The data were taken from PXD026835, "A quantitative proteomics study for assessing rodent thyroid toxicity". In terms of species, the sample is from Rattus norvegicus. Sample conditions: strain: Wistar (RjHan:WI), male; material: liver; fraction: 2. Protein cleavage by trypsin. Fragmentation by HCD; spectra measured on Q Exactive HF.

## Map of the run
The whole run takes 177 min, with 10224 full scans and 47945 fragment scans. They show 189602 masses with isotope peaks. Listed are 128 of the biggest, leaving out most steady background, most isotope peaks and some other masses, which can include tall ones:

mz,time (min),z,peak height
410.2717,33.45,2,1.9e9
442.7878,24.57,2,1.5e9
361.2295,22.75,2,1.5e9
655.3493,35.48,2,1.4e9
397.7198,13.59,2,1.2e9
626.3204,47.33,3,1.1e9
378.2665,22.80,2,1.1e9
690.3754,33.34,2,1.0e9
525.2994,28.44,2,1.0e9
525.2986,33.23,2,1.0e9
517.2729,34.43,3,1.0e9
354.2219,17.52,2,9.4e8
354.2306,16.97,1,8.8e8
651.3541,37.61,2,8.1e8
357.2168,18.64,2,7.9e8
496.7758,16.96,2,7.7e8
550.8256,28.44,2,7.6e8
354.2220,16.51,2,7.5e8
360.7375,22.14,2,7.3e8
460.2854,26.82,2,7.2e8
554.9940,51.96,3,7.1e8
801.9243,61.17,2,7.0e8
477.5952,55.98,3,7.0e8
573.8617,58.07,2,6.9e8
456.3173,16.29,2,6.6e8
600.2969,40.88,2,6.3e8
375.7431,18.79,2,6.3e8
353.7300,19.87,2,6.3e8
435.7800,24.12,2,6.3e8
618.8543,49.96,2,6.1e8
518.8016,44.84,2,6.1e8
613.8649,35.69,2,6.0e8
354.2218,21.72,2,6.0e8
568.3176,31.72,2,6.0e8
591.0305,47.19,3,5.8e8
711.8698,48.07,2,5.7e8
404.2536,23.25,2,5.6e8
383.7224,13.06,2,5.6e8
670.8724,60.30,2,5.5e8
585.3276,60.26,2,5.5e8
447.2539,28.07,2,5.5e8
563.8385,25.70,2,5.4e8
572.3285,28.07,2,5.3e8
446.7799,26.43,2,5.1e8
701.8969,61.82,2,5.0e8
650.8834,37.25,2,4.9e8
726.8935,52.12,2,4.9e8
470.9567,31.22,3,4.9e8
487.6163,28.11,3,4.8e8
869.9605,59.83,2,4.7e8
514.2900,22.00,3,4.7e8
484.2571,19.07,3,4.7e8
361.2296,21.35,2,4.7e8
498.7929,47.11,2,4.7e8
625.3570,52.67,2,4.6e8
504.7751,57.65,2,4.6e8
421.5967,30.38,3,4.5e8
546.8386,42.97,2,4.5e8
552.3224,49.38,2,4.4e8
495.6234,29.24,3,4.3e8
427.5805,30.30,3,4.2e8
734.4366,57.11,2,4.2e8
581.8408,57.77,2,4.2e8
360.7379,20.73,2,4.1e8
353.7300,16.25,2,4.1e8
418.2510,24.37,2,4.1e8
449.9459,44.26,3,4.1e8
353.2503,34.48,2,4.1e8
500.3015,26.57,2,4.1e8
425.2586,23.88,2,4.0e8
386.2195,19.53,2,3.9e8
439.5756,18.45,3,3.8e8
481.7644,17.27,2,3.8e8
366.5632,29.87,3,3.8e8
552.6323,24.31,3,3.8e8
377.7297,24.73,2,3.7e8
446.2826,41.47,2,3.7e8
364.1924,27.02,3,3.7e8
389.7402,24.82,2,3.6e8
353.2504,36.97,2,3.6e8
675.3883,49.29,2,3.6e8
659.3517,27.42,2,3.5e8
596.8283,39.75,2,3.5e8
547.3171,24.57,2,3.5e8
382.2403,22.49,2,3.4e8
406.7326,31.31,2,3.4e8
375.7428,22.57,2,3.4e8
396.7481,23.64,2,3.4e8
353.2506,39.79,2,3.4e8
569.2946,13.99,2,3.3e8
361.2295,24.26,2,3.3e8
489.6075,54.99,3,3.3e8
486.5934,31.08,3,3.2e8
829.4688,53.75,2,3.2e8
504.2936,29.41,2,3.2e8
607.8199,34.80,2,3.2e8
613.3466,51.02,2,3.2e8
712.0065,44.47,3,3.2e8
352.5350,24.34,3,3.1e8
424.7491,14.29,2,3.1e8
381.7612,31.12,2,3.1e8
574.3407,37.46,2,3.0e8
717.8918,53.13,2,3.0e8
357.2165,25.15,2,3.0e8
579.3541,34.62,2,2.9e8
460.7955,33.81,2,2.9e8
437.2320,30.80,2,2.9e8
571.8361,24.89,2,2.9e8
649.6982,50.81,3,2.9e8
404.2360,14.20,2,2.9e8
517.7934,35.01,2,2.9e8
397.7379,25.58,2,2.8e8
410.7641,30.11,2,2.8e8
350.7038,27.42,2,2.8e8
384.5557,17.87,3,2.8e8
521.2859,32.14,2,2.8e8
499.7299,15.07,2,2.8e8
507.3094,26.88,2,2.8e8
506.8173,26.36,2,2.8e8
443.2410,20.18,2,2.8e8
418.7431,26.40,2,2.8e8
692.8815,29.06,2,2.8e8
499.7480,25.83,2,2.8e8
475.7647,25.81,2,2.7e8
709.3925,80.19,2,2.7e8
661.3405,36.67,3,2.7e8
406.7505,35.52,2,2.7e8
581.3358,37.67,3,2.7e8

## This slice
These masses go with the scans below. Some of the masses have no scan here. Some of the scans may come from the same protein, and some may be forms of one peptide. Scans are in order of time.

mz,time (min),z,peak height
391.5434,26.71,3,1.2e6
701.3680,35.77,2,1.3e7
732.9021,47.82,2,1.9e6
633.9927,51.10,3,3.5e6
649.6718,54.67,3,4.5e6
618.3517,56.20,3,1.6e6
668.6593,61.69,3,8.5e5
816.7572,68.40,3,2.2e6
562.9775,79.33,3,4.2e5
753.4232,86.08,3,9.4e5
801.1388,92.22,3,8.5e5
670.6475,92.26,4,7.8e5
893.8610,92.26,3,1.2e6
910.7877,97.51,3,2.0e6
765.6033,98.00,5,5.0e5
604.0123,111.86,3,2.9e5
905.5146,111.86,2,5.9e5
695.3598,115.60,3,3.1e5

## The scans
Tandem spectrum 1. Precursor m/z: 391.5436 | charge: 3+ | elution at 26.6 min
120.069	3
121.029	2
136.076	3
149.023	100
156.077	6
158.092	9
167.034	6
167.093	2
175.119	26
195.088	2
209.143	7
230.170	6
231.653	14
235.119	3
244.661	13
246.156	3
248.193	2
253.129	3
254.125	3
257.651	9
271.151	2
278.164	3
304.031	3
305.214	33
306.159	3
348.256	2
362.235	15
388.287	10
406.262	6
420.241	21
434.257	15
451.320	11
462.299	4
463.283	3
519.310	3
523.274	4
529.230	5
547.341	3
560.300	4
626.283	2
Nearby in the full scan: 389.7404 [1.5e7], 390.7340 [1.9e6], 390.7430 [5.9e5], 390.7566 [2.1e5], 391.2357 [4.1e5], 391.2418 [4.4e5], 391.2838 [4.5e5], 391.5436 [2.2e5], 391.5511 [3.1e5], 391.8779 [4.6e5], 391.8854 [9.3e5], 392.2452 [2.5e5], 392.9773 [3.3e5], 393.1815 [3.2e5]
Fragment matches: {"175.119": "y1 +R", "529.230": "y4 +C[Carbamidomethyl]GH", "626.283": "y5 +P", "434.257": "b1 +[TMTpro]-E", "547.341": "b2 +L", "158.092": "y1-NH3", "406.262": "a1", "305.214": "intact tag"}
Proposed peptides:
  [TMTpro]-ELPC[Carbamidomethyl]GHR | firm, 98%
Source protein: Nuclear transcription factor, X-box binding-like 1 (Nfxl1, F1LNF3)

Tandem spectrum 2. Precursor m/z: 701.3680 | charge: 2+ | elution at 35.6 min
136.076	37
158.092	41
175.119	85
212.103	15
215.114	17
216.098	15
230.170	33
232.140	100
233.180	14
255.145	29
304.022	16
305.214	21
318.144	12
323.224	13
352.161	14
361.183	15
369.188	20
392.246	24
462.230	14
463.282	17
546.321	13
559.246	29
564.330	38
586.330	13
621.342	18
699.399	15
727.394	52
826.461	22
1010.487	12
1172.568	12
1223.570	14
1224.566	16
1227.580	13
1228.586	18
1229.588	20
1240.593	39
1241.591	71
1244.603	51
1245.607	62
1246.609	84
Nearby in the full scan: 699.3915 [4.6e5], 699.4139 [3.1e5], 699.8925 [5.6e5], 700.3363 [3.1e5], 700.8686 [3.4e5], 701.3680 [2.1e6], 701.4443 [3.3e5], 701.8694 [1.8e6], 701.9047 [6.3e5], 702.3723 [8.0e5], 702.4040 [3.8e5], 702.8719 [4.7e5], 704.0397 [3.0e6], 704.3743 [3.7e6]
Fragment matches: {"175.119": "y1 +R", "232.140": "y2 +G", "361.183": "y3 +E", "462.230": "y4 +T", "1010.487": "y9", "392.246": "b1 +[TMTpro]-S", "463.282": "b2 +A", "564.330": "b3 +T", "727.394": "b4 +Y", "826.461": "b5 +V", "158.092": "y1-NH3", "215.114": "y2-NH3", "559.246": "y5-NH3", "546.321": "b3-H2O", "699.399": "a4", "216.098": "internal-NT", "136.076": "Y immonium", "305.214": "intact tag"}
Proposed peptides:
  [TMTpro]-SATYVNTEGR | firm, 99%
Source protein: NADH-ubiquinone oxidoreductase 75 kDa subunit, mitochondrial (Ndufs1, Q66HF1)

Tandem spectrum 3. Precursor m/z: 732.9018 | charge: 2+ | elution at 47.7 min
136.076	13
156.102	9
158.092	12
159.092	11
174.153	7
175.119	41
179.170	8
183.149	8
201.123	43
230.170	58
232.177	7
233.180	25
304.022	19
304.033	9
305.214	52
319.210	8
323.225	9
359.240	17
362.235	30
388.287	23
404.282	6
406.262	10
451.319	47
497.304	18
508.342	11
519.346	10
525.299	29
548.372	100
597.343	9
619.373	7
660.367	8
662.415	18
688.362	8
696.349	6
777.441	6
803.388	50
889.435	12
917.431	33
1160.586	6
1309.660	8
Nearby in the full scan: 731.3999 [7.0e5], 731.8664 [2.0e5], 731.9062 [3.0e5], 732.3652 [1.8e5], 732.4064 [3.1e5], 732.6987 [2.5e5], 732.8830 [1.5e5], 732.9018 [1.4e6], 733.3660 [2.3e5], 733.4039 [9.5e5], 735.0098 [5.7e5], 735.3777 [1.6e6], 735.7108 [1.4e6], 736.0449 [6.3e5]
Fragment matches: {"451.319": "y1 +K[TMTpro]", "548.372": "y2 +P", "662.415": "y3 +N", "777.441": "y4 +D", "362.235": "b1 +[TMTpro]-G", "525.299": "b2 +Y", "688.362": "b3 +Y", "803.388": "b4 +D", "917.431": "b5 +N", "497.304": "a2", "660.367": "a3", "889.435": "a5", "136.076": "Y immonium", "305.214": "intact tag"}
Proposed peptides:
  [TMTpro]-GYYDNPK[TMTpro] | firm, 99%
Source protein: Malectin (Mlec, Q5FVQ4)

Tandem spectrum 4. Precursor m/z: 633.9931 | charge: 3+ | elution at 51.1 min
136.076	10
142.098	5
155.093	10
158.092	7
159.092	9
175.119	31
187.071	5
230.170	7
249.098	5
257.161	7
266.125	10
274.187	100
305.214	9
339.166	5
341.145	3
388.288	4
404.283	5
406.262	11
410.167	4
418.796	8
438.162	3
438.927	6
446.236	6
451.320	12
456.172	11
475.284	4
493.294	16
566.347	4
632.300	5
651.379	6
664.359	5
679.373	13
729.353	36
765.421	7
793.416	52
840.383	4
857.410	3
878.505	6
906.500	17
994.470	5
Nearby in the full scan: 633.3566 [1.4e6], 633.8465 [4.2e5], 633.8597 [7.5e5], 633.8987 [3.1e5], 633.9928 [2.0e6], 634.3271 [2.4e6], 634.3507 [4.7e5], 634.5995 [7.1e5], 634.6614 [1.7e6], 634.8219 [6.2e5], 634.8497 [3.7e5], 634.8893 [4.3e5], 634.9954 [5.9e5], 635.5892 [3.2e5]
Fragment matches: {"175.119": "y1 +R", "274.187": "y2 +V", "446.236": "y4 +GD", "632.300": "y6 +GE", "729.353": "y7 +P", "857.410": "y8 +Q", "994.470": "y9 +H", "406.262": "b1 +[TMTpro]-T", "493.294": "b2 +S", "679.373": "b3 +W", "793.416": "b4 +N", "906.500": "b5 +I", "158.092": "y1-NH3", "257.161": "y2-NH3", "840.383": "y8-NH3", "475.284": "b2-H2O", "651.379": "a3", "765.421": "a4", "878.505": "a5", "187.071": "internal-GE", "266.125": "internal-HQ", "341.145": "internal-PGEG", "456.172": "internal-PGEGD", "159.092": "W immonium", "305.214": "intact tag"}
Proposed peptides:
  [TMTpro]-TSWNIHQPGEGDVR | firm, 99%
Source protein: 5-formyltetrahydrofolate cyclo-ligase (Mthfs, A0ABK0LXC0)

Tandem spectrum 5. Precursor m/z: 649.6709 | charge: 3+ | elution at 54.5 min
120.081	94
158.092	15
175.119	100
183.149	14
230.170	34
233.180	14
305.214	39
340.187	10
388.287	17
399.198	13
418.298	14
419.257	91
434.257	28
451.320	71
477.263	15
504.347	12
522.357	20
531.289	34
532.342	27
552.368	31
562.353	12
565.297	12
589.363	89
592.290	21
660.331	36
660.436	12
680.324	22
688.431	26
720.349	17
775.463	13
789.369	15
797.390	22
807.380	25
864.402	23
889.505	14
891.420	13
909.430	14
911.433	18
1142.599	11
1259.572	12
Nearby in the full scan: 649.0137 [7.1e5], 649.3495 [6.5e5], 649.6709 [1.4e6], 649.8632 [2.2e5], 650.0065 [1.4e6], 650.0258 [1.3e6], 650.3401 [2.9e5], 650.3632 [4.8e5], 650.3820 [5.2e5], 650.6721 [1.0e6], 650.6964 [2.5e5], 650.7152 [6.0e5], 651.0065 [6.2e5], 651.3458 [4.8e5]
Fragment matches: {"175.119": "y1 +R", "531.289": "y4 +QLD", "660.331": "y5 +E", "797.390": "y6 +H", "399.198": "y6 2+", "911.433": "y7 +N", "1259.572": "y10 +SNF", "419.257": "b1 +[TMTpro]-N", "532.342": "b2 +I", "589.363": "b3 +G", "688.431": "b4 +V", "775.463": "b5 +S", "889.505": "b6 +N", "158.092": "y1-NH3", "504.347": "a2", "660.436": "a4", "120.081": "F immonium", "305.214": "intact tag"}
Proposed peptides:
  [TMTpro]-NIGVSNFNHEQLDR | firm, 99%
Source protein: 1,5-anhydro-D-fructose reductase (Akr1e2, Q5U1Y4)

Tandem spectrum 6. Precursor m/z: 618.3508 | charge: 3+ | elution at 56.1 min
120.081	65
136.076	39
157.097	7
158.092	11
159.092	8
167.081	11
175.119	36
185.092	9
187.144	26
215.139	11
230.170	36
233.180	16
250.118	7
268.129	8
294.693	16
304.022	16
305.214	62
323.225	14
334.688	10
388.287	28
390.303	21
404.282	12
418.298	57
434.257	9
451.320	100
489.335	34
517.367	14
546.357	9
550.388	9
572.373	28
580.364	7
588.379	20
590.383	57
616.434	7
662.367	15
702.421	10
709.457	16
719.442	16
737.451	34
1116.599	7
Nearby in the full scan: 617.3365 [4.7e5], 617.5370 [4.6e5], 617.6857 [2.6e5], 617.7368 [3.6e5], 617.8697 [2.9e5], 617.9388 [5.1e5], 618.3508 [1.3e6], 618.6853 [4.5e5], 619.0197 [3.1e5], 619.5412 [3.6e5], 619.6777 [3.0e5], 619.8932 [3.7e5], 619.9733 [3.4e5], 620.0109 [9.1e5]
Fragment matches: {"451.320": "y1 +K[TMTpro]", "588.379": "y2 +H", "294.693": "y2 2+", "702.421": "y3 +N", "1116.599": "y7", "418.298": "b1 +[TMTpro]-L", "489.335": "b2 +A", "590.383": "b3 +T", "737.451": "b4 +F", "572.373": "b3-H2O", "719.442": "b4-H2O", "390.303": "a1", "709.457": "a4", "157.097": "internal-PS-CO", "167.081": "internal-PS-H2O", "185.092": "internal-PS", "120.081": "F immonium", "305.214": "intact tag"}
Proposed peptides:
  [TMTpro]-LATFPSTENHK[TMTpro] | firm, 99%
Source protein: 1,5-anhydro-D-fructose reductase (Akr1e2, Q5U1Y4)

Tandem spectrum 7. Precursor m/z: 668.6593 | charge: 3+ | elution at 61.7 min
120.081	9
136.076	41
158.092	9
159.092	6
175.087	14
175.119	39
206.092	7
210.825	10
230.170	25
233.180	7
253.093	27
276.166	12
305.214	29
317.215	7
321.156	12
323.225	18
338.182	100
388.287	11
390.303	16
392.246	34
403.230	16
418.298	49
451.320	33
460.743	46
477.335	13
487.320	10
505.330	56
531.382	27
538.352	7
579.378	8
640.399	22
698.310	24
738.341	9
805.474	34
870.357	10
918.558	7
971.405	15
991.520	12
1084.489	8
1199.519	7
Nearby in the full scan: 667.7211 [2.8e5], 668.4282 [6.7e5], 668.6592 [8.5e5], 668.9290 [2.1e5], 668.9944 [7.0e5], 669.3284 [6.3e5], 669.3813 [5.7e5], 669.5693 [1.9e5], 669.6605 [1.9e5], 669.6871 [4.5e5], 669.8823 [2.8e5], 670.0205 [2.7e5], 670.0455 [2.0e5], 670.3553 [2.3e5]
Fragment matches: {"175.119": "y1 +R", "338.182": "y2 +Y", "698.310": "y6", "870.357": "y8 +GD", "971.405": "y9 +T", "1084.489": "y10 +I", "1199.519": "y11 +D", "392.246": "b1 +[TMTpro]-S", "505.330": "b2 +L", "403.230": "b4 2+ +YH", "460.743": "b5 2+ +D", "158.092": "y1-NH3", "321.156": "y2-NH3", "487.320": "b2-H2O", "477.335": "a2", "640.399": "a3", "253.093": "internal-HD", "136.076": "Y immonium", "305.214": "intact tag"}
Proposed peptides:
  [TMTpro]-SLYHDITGDTSGDYR | firm, 99%
Source protein: Annexin (Anxa11, F7FLB7)

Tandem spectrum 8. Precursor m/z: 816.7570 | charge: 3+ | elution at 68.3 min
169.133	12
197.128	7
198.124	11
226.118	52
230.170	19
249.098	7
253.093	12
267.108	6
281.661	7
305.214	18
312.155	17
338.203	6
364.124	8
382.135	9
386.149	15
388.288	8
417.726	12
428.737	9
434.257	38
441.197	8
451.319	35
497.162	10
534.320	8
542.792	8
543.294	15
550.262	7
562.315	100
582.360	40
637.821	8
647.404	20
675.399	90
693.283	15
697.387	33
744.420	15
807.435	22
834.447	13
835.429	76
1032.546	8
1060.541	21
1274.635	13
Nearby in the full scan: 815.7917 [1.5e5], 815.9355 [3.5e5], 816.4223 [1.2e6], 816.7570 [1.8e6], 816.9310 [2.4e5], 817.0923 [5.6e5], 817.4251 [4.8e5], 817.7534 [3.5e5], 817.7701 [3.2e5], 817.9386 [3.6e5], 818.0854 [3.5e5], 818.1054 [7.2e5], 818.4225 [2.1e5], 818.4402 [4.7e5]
Fragment matches: {"451.319": "y1 +K[TMTpro]", "582.360": "y2 +M", "697.387": "y3 +D", "834.447": "y4 +H", "417.726": "y4 2+", "1274.635": "y8", "637.821": "y8 2+", "434.257": "b1 +[TMTpro]-E", "562.315": "b2 +Q", "675.399": "b3 +I", "835.429": "b4 +C[Carbamidomethyl]", "1060.541": "b6 +PQ", "534.320": "a2", "647.404": "a3", "807.435": "a4", "1032.546": "a6", "169.133": "internal-PV-CO", "197.128": "internal-PV", "198.124": "internal-PQ-CO", "226.118": "internal-PQ", "249.098": "internal-EH-H2O", "253.093": "internal-HD", "267.108": "internal-EH", "312.155": "internal-PVD", "364.124": "internal-DEH-H2O", "382.135": "internal-DEH", "386.149": "internal-C[Carbamidomethyl]PQ", "441.197": "internal-PVDE", "497.162": "internal-DEHD", "693.283": "internal-PVDEHD", "305.214": "intact tag"}
Proposed peptides:
  [TMTpro]-EQIC[Carbamidomethyl]PQIPVDEHDMK[TMTpro] at M+1 | firm, 99%
Source protein: 5-formyltetrahydrofolate cyclo-ligase (Mthfs, A0ABK0LXC0)

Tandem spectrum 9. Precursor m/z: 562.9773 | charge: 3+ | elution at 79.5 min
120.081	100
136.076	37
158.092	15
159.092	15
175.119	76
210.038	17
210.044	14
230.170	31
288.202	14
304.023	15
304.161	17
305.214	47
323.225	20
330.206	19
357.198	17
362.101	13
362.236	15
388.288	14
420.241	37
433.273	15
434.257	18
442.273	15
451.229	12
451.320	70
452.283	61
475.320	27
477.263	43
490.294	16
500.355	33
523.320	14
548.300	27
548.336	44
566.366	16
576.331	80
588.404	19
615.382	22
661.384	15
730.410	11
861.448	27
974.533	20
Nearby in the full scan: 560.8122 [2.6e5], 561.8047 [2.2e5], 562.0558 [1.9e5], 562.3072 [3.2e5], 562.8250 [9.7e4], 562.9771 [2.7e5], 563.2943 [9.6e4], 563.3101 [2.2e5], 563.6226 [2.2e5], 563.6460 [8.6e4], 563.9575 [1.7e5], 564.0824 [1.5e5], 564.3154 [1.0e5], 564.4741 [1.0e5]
Fragment matches: {"175.119": "y1 +R", "288.202": "y2 +I", "500.355": "y4 +IV", "615.382": "y5 +D", "730.410": "y6 +D", "861.448": "y7 +M", "974.533": "y8 +L", "420.241": "b1 +[TMTpro]-D", "477.263": "b2 +G", "576.331": "b3 +V", "357.198": "b4 2+ +H", "158.092": "y1-NH3", "548.336": "a3", "362.101": "internal-MDD", "305.214": "intact tag"}
Proposed peptides:
  [TMTpro]-DGVHLMDDIVIR | firm, 99%
Source protein: 1,5-anhydro-D-fructose reductase (Akr1e2, Q5U1Y4)

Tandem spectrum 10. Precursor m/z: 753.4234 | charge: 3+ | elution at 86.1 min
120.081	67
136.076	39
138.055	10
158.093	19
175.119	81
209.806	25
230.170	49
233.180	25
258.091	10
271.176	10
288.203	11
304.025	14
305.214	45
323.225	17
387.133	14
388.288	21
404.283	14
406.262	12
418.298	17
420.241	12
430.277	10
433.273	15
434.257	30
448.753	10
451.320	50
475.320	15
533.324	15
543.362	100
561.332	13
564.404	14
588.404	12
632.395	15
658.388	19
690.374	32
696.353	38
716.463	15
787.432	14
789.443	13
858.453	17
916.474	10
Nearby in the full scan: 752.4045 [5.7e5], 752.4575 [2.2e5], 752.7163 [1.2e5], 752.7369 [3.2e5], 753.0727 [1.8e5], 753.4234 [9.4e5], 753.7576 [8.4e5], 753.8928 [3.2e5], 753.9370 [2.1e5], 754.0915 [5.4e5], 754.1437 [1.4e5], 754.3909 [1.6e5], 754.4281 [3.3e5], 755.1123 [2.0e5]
Fragment matches: {"175.119": "y1 +R", "288.203": "y2 +L", "430.277": "y4 +AA", "543.362": "y5 +L", "658.388": "y6 +D", "787.432": "y7 +E", "916.474": "y8 +E", "434.257": "b1 +[TMTpro]-E", "696.353": "b3 +FD", "858.453": "b9 2+", "158.093": "y1-NH3", "271.176": "y2-NH3", "406.262": "a1", "120.081": "F immonium", "305.214": "intact tag"}
Proposed peptides:
  [TMTpro]-EFDLTK[TMTpro]EEDLAALR | firm, 99%
Source protein: Dynamin-like GTPase OPA1, mitochondrial (Opa1, Q2TA68)

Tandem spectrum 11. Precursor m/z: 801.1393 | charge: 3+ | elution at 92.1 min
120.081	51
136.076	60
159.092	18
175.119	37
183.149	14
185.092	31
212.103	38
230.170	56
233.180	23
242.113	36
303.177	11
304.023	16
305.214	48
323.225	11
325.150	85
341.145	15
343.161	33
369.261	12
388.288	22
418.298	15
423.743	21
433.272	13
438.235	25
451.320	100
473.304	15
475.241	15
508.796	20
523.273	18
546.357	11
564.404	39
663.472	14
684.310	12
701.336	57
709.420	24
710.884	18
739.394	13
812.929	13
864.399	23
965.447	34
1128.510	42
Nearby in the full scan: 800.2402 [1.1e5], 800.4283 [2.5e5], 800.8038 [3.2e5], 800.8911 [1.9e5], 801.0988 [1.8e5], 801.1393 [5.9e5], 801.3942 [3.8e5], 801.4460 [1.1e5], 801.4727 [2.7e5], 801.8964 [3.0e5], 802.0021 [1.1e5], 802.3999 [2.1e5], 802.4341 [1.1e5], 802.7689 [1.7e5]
Fragment matches: no assignments
Proposed peptides: none found

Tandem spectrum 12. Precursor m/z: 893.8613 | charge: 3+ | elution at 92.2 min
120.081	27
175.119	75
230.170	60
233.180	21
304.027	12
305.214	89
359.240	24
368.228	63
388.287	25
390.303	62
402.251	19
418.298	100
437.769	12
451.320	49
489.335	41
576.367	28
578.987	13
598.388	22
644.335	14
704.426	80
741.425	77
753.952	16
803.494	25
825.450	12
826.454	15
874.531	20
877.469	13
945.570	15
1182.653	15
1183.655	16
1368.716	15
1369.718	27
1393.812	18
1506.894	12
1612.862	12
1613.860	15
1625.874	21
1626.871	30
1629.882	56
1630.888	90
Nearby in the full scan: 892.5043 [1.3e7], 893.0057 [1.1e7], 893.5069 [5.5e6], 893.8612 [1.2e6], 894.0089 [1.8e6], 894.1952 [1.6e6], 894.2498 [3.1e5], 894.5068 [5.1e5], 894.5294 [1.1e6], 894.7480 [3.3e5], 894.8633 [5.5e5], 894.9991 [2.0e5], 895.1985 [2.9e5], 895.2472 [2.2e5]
Fragment matches: {"175.119": "y1 +R", "359.240": "y3 +AI", "741.425": "y7", "1393.812": "y10 +GYK[TMTpro]", "1506.894": "y11 +L", "753.952": "y11 2+", "418.298": "b1 +[TMTpro]-I", "489.335": "b2 +A", "576.367": "b3 +S", "704.426": "b4 +Q", "803.494": "b5 +V", "874.531": "b6 +A", "945.570": "b7 +A", "390.303": "a1", "305.214": "intact tag"}
Proposed peptides:
  [TMTpro]-IASQVAALDLGYK[TMTpro]PGVEAIR | firm, 99%
Source protein: NADH-ubiquinone oxidoreductase 75 kDa subunit, mitochondrial (Ndufs1, Q66HF1)

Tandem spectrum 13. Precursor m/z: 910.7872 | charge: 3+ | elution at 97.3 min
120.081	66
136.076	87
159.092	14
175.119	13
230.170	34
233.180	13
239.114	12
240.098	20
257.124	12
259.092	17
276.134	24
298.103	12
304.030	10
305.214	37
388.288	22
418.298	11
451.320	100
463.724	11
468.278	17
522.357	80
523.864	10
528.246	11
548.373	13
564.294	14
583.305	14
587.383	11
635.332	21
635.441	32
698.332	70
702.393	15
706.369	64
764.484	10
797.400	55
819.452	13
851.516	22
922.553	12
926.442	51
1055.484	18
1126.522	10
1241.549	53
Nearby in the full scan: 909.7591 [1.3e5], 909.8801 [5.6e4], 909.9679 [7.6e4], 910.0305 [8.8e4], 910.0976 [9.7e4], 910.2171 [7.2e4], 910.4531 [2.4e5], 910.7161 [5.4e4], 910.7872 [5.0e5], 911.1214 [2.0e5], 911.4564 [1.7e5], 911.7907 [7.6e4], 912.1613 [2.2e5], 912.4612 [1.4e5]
Fragment matches: {"451.320": "y1 +K[TMTpro]", "522.357": "y2 +A", "635.441": "y3 +L", "764.484": "y4 +E", "851.516": "y5 +S", "922.553": "y6 +A", "468.278": "b1 +[TMTpro]-Y", "583.305": "b2 +D", "698.332": "b3 +D", "797.400": "b4 +V", "926.442": "b5 +E", "1055.484": "b6 +E", "1126.522": "b7 +A", "1241.549": "b8 +N[Deamidated]", "257.124": "internal-QQ", "259.092": "internal-EE", "276.134": "internal-FQ", "120.081": "F immonium", "136.076": "Y immonium", "305.214": "intact tag"}
Proposed peptides:
  [TMTpro]-YDDVEEAN[Deamidated]YFQQASELAK[TMTpro] at M+1 | good, 90%
Source protein: NADH-ubiquinone oxidoreductase 75 kDa subunit, mitochondrial (Ndufs1, Q66HF1)

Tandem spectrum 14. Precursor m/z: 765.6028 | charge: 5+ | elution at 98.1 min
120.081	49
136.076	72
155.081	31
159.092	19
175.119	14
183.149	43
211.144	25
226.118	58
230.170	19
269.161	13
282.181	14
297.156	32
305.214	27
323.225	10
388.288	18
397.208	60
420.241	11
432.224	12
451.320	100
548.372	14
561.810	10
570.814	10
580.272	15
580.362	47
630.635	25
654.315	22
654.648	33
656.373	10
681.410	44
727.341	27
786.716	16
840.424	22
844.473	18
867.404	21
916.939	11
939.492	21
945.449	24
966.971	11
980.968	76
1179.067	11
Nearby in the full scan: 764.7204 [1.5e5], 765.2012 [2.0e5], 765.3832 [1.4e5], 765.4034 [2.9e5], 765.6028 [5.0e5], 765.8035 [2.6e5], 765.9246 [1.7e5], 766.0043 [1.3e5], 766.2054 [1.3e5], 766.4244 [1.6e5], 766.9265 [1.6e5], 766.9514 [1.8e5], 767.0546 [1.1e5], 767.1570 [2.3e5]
Fragment matches: {"451.320": "y1 +K[TMTpro]", "580.362": "y2 +E", "681.410": "y3 +T", "844.473": "y4 +Y", "570.814": "y8 2+", "420.241": "b1 +[TMTpro]-D", "580.272": "b2 +C[Carbamidomethyl]", "727.341": "b3 +F", "840.424": "b4 +I", "939.492": "b5 +V", "867.404": "b12 2+", "916.939": "b13 2+ +V", "945.449": "b14 2+ +G", "630.635": "b14 3+", "980.968": "b15 2+ +A", "654.315": "b15 3+", "1179.067": "b19 2+", "561.810": "y8-H2O 2+", "155.081": "internal-PG", "183.149": "internal-PI-CO", "211.144": "internal-PI", "226.118": "internal-GAP", "282.181": "internal-API", "297.156": "internal-PGAA", "397.208": "internal-PIAD", "120.081": "F immonium", "136.076": "Y immonium", "305.214": "intact tag", "654.648": "b15 3+ isotope"}
Proposed peptides:
  [TMTpro]-DC[Carbamidomethyl]FIVYQGHHGDVGAPIADVILPGAAYTEK[TMTpro] at M+2 | firm, 99%
Source protein: NADH-ubiquinone oxidoreductase 75 kDa subunit, mitochondrial (Ndufs1, Q66HF1)

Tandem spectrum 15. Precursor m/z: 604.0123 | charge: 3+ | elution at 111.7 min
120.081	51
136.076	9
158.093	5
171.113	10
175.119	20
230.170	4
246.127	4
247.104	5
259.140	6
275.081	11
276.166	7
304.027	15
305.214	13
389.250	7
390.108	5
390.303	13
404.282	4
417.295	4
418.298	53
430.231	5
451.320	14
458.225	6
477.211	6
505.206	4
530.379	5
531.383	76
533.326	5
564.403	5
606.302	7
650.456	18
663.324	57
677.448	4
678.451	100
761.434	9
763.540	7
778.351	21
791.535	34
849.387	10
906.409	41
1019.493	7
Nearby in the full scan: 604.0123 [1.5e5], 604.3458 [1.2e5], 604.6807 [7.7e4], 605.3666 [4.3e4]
Fragment matches: {"175.119": "y1 +R", "276.166": "y2 +T", "389.250": "y3 +I", "606.302": "y5 +GC[Carbamidomethyl]", "663.324": "y6 +G", "778.351": "y7 +D", "849.387": "y8 +A", "906.409": "y9 +G", "1019.493": "y10 +L", "418.298": "b1 +[TMTpro]-L", "531.383": "b2 +L", "678.451": "b3 +F", "791.535": "b4 +L", "158.093": "y1-NH3", "259.140": "y2-NH3", "390.303": "a1", "650.456": "a3", "763.540": "a4", "171.113": "internal-LG", "275.081": "internal-GGC[Carbamidomethyl]", "390.108": "internal-DGGC[Carbamidomethyl]", "120.081": "F immonium", "305.214": "intact tag"}
Proposed peptides:
  [TMTpro]-LLFLLGADGGC[Carbamidomethyl]ITR | firm, 99%
Source protein: NADH-ubiquinone oxidoreductase 75 kDa subunit, mitochondrial (Ndufs1, Q66HF1)

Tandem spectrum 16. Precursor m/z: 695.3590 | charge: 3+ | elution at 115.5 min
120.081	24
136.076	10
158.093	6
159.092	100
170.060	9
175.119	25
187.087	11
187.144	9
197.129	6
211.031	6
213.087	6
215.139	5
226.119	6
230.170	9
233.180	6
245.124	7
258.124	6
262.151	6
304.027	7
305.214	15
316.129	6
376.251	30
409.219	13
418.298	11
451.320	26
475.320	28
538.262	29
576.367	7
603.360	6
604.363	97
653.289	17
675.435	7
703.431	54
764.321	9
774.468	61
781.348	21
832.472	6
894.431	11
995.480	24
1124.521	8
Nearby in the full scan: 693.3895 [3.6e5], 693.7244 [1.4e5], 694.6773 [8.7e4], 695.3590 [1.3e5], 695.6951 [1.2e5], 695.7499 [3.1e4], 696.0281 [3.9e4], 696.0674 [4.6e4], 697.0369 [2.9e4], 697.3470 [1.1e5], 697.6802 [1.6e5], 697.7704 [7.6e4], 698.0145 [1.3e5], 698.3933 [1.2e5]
Fragment matches: {"175.119": "y1 +R", "262.151": "y2 +S", "409.219": "y3 +F", "538.262": "y4 +E", "653.289": "y5 +D", "781.348": "y6 +Q", "894.431": "y7 +L", "995.480": "y8 +T", "1124.521": "y9 +E", "376.251": "b1 +[TMTpro]-A", "475.320": "b2 +V", "604.363": "b3 +E", "703.431": "b4 +V", "774.468": "b5 +A", "158.093": "y1-NH3", "245.124": "y2-NH3", "764.321": "y6-NH3", "576.367": "a3", "675.435": "a4", "187.144": "internal-TL-CO", "197.129": "internal-TL-H2O", "215.139": "internal-TL", "258.124": "internal-AW", "316.129": "internal-WE", "120.081": "F immonium", "159.092": "W immonium", "305.214": "intact tag"}
Proposed peptides:
  [TMTpro]-AVEVAWETLQDEFSR | firm, 99%
Source protein: Dynamin-like GTPase OPA1, mitochondrial (Opa1, Q2TA68)

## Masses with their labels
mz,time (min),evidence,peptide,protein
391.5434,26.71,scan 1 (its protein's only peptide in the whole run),[TMTpro]-ELPC[Carbamidomethyl]GHR,Nfxl1 (rests on one peptide)
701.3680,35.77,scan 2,[TMTpro]-SATYVNTEGR,Ndufs1
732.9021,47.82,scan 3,[TMTpro]-GYYDNPK[TMTpro],Mlec
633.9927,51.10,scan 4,[TMTpro]-TSWNIHQPGEGDVR,Mthfs
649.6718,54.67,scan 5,[TMTpro]-NIGVSNFNHEQLDR,Akr1e2
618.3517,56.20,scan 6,[TMTpro]-LATFPSTENHK[TMTpro],Akr1e2
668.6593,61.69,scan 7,[TMTpro]-SLYHDITGDTSGDYR,Anxa11
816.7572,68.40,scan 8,[TMTpro]-EQIC[Carbamidomethyl]PQIPVDEHDMK[TMTpro] at M+1,Mthfs
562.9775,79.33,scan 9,[TMTpro]-DGVHLMDDIVIR,Akr1e2
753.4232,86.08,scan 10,[TMTpro]-EFDLTK[TMTpro]EEDLAALR,Opa1
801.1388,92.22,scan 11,unknown,-
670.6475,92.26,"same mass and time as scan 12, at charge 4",[TMTpro]-IASQVAALDLGYK[TMTpro]PGVEAIR,Ndufs1
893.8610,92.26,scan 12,[TMTpro]-IASQVAALDLGYK[TMTpro]PGVEAIR,Ndufs1
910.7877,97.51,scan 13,[TMTpro]-YDDVEEAN[Deamidated]YFQQASELAK[TMTpro] at M+1,Ndufs1
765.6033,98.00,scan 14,[TMTpro]-DC[Carbamidomethyl]FIVYQGHHGDVGAPIADVILPGAAYTEK[TMTpro] at M+2,Ndufs1
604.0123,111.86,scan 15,[TMTpro]-LLFLLGADGGC[Carbamidomethyl]ITR,Ndufs1
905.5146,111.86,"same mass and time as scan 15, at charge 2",[TMTpro]-LLFLLGADGGC[Carbamidomethyl]ITR,Ndufs1
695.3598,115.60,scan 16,[TMTpro]-AVEVAWETLQDEFSR,Opa1

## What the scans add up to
- Scans 2, 12, 13, 14 and 15: 5 peptides of NADH-ubiquinone oxidoreductase 75 kDa subunit, mitochondrial (Ndufs1, Q66HF1). These scans cover residues 519-538, 544-557, 563-602 and 656-673 of its 727 residues.
- Scans 4 and 8: 2 peptides of 5-formyltetrahydrofolate cyclo-ligase (Mthfs, A0ABK0LXC0). These scans cover residues 107-120 and 177-191 of its 271 residues.
- Scans 5, 6 and 9: 3 peptides of 1,5-anhydro-D-fructose reductase (Akr1e2, Q5U1Y4). These scans cover residues 147-160, 209-220 and 283-293 of its 301 residues.
- Scans 10 and 16: 2 peptides of Dynamin-like GTPase OPA1, mitochondrial (Opa1, Q2TA68). These scans cover residues 347-360 and 669-683 of its 960 residues.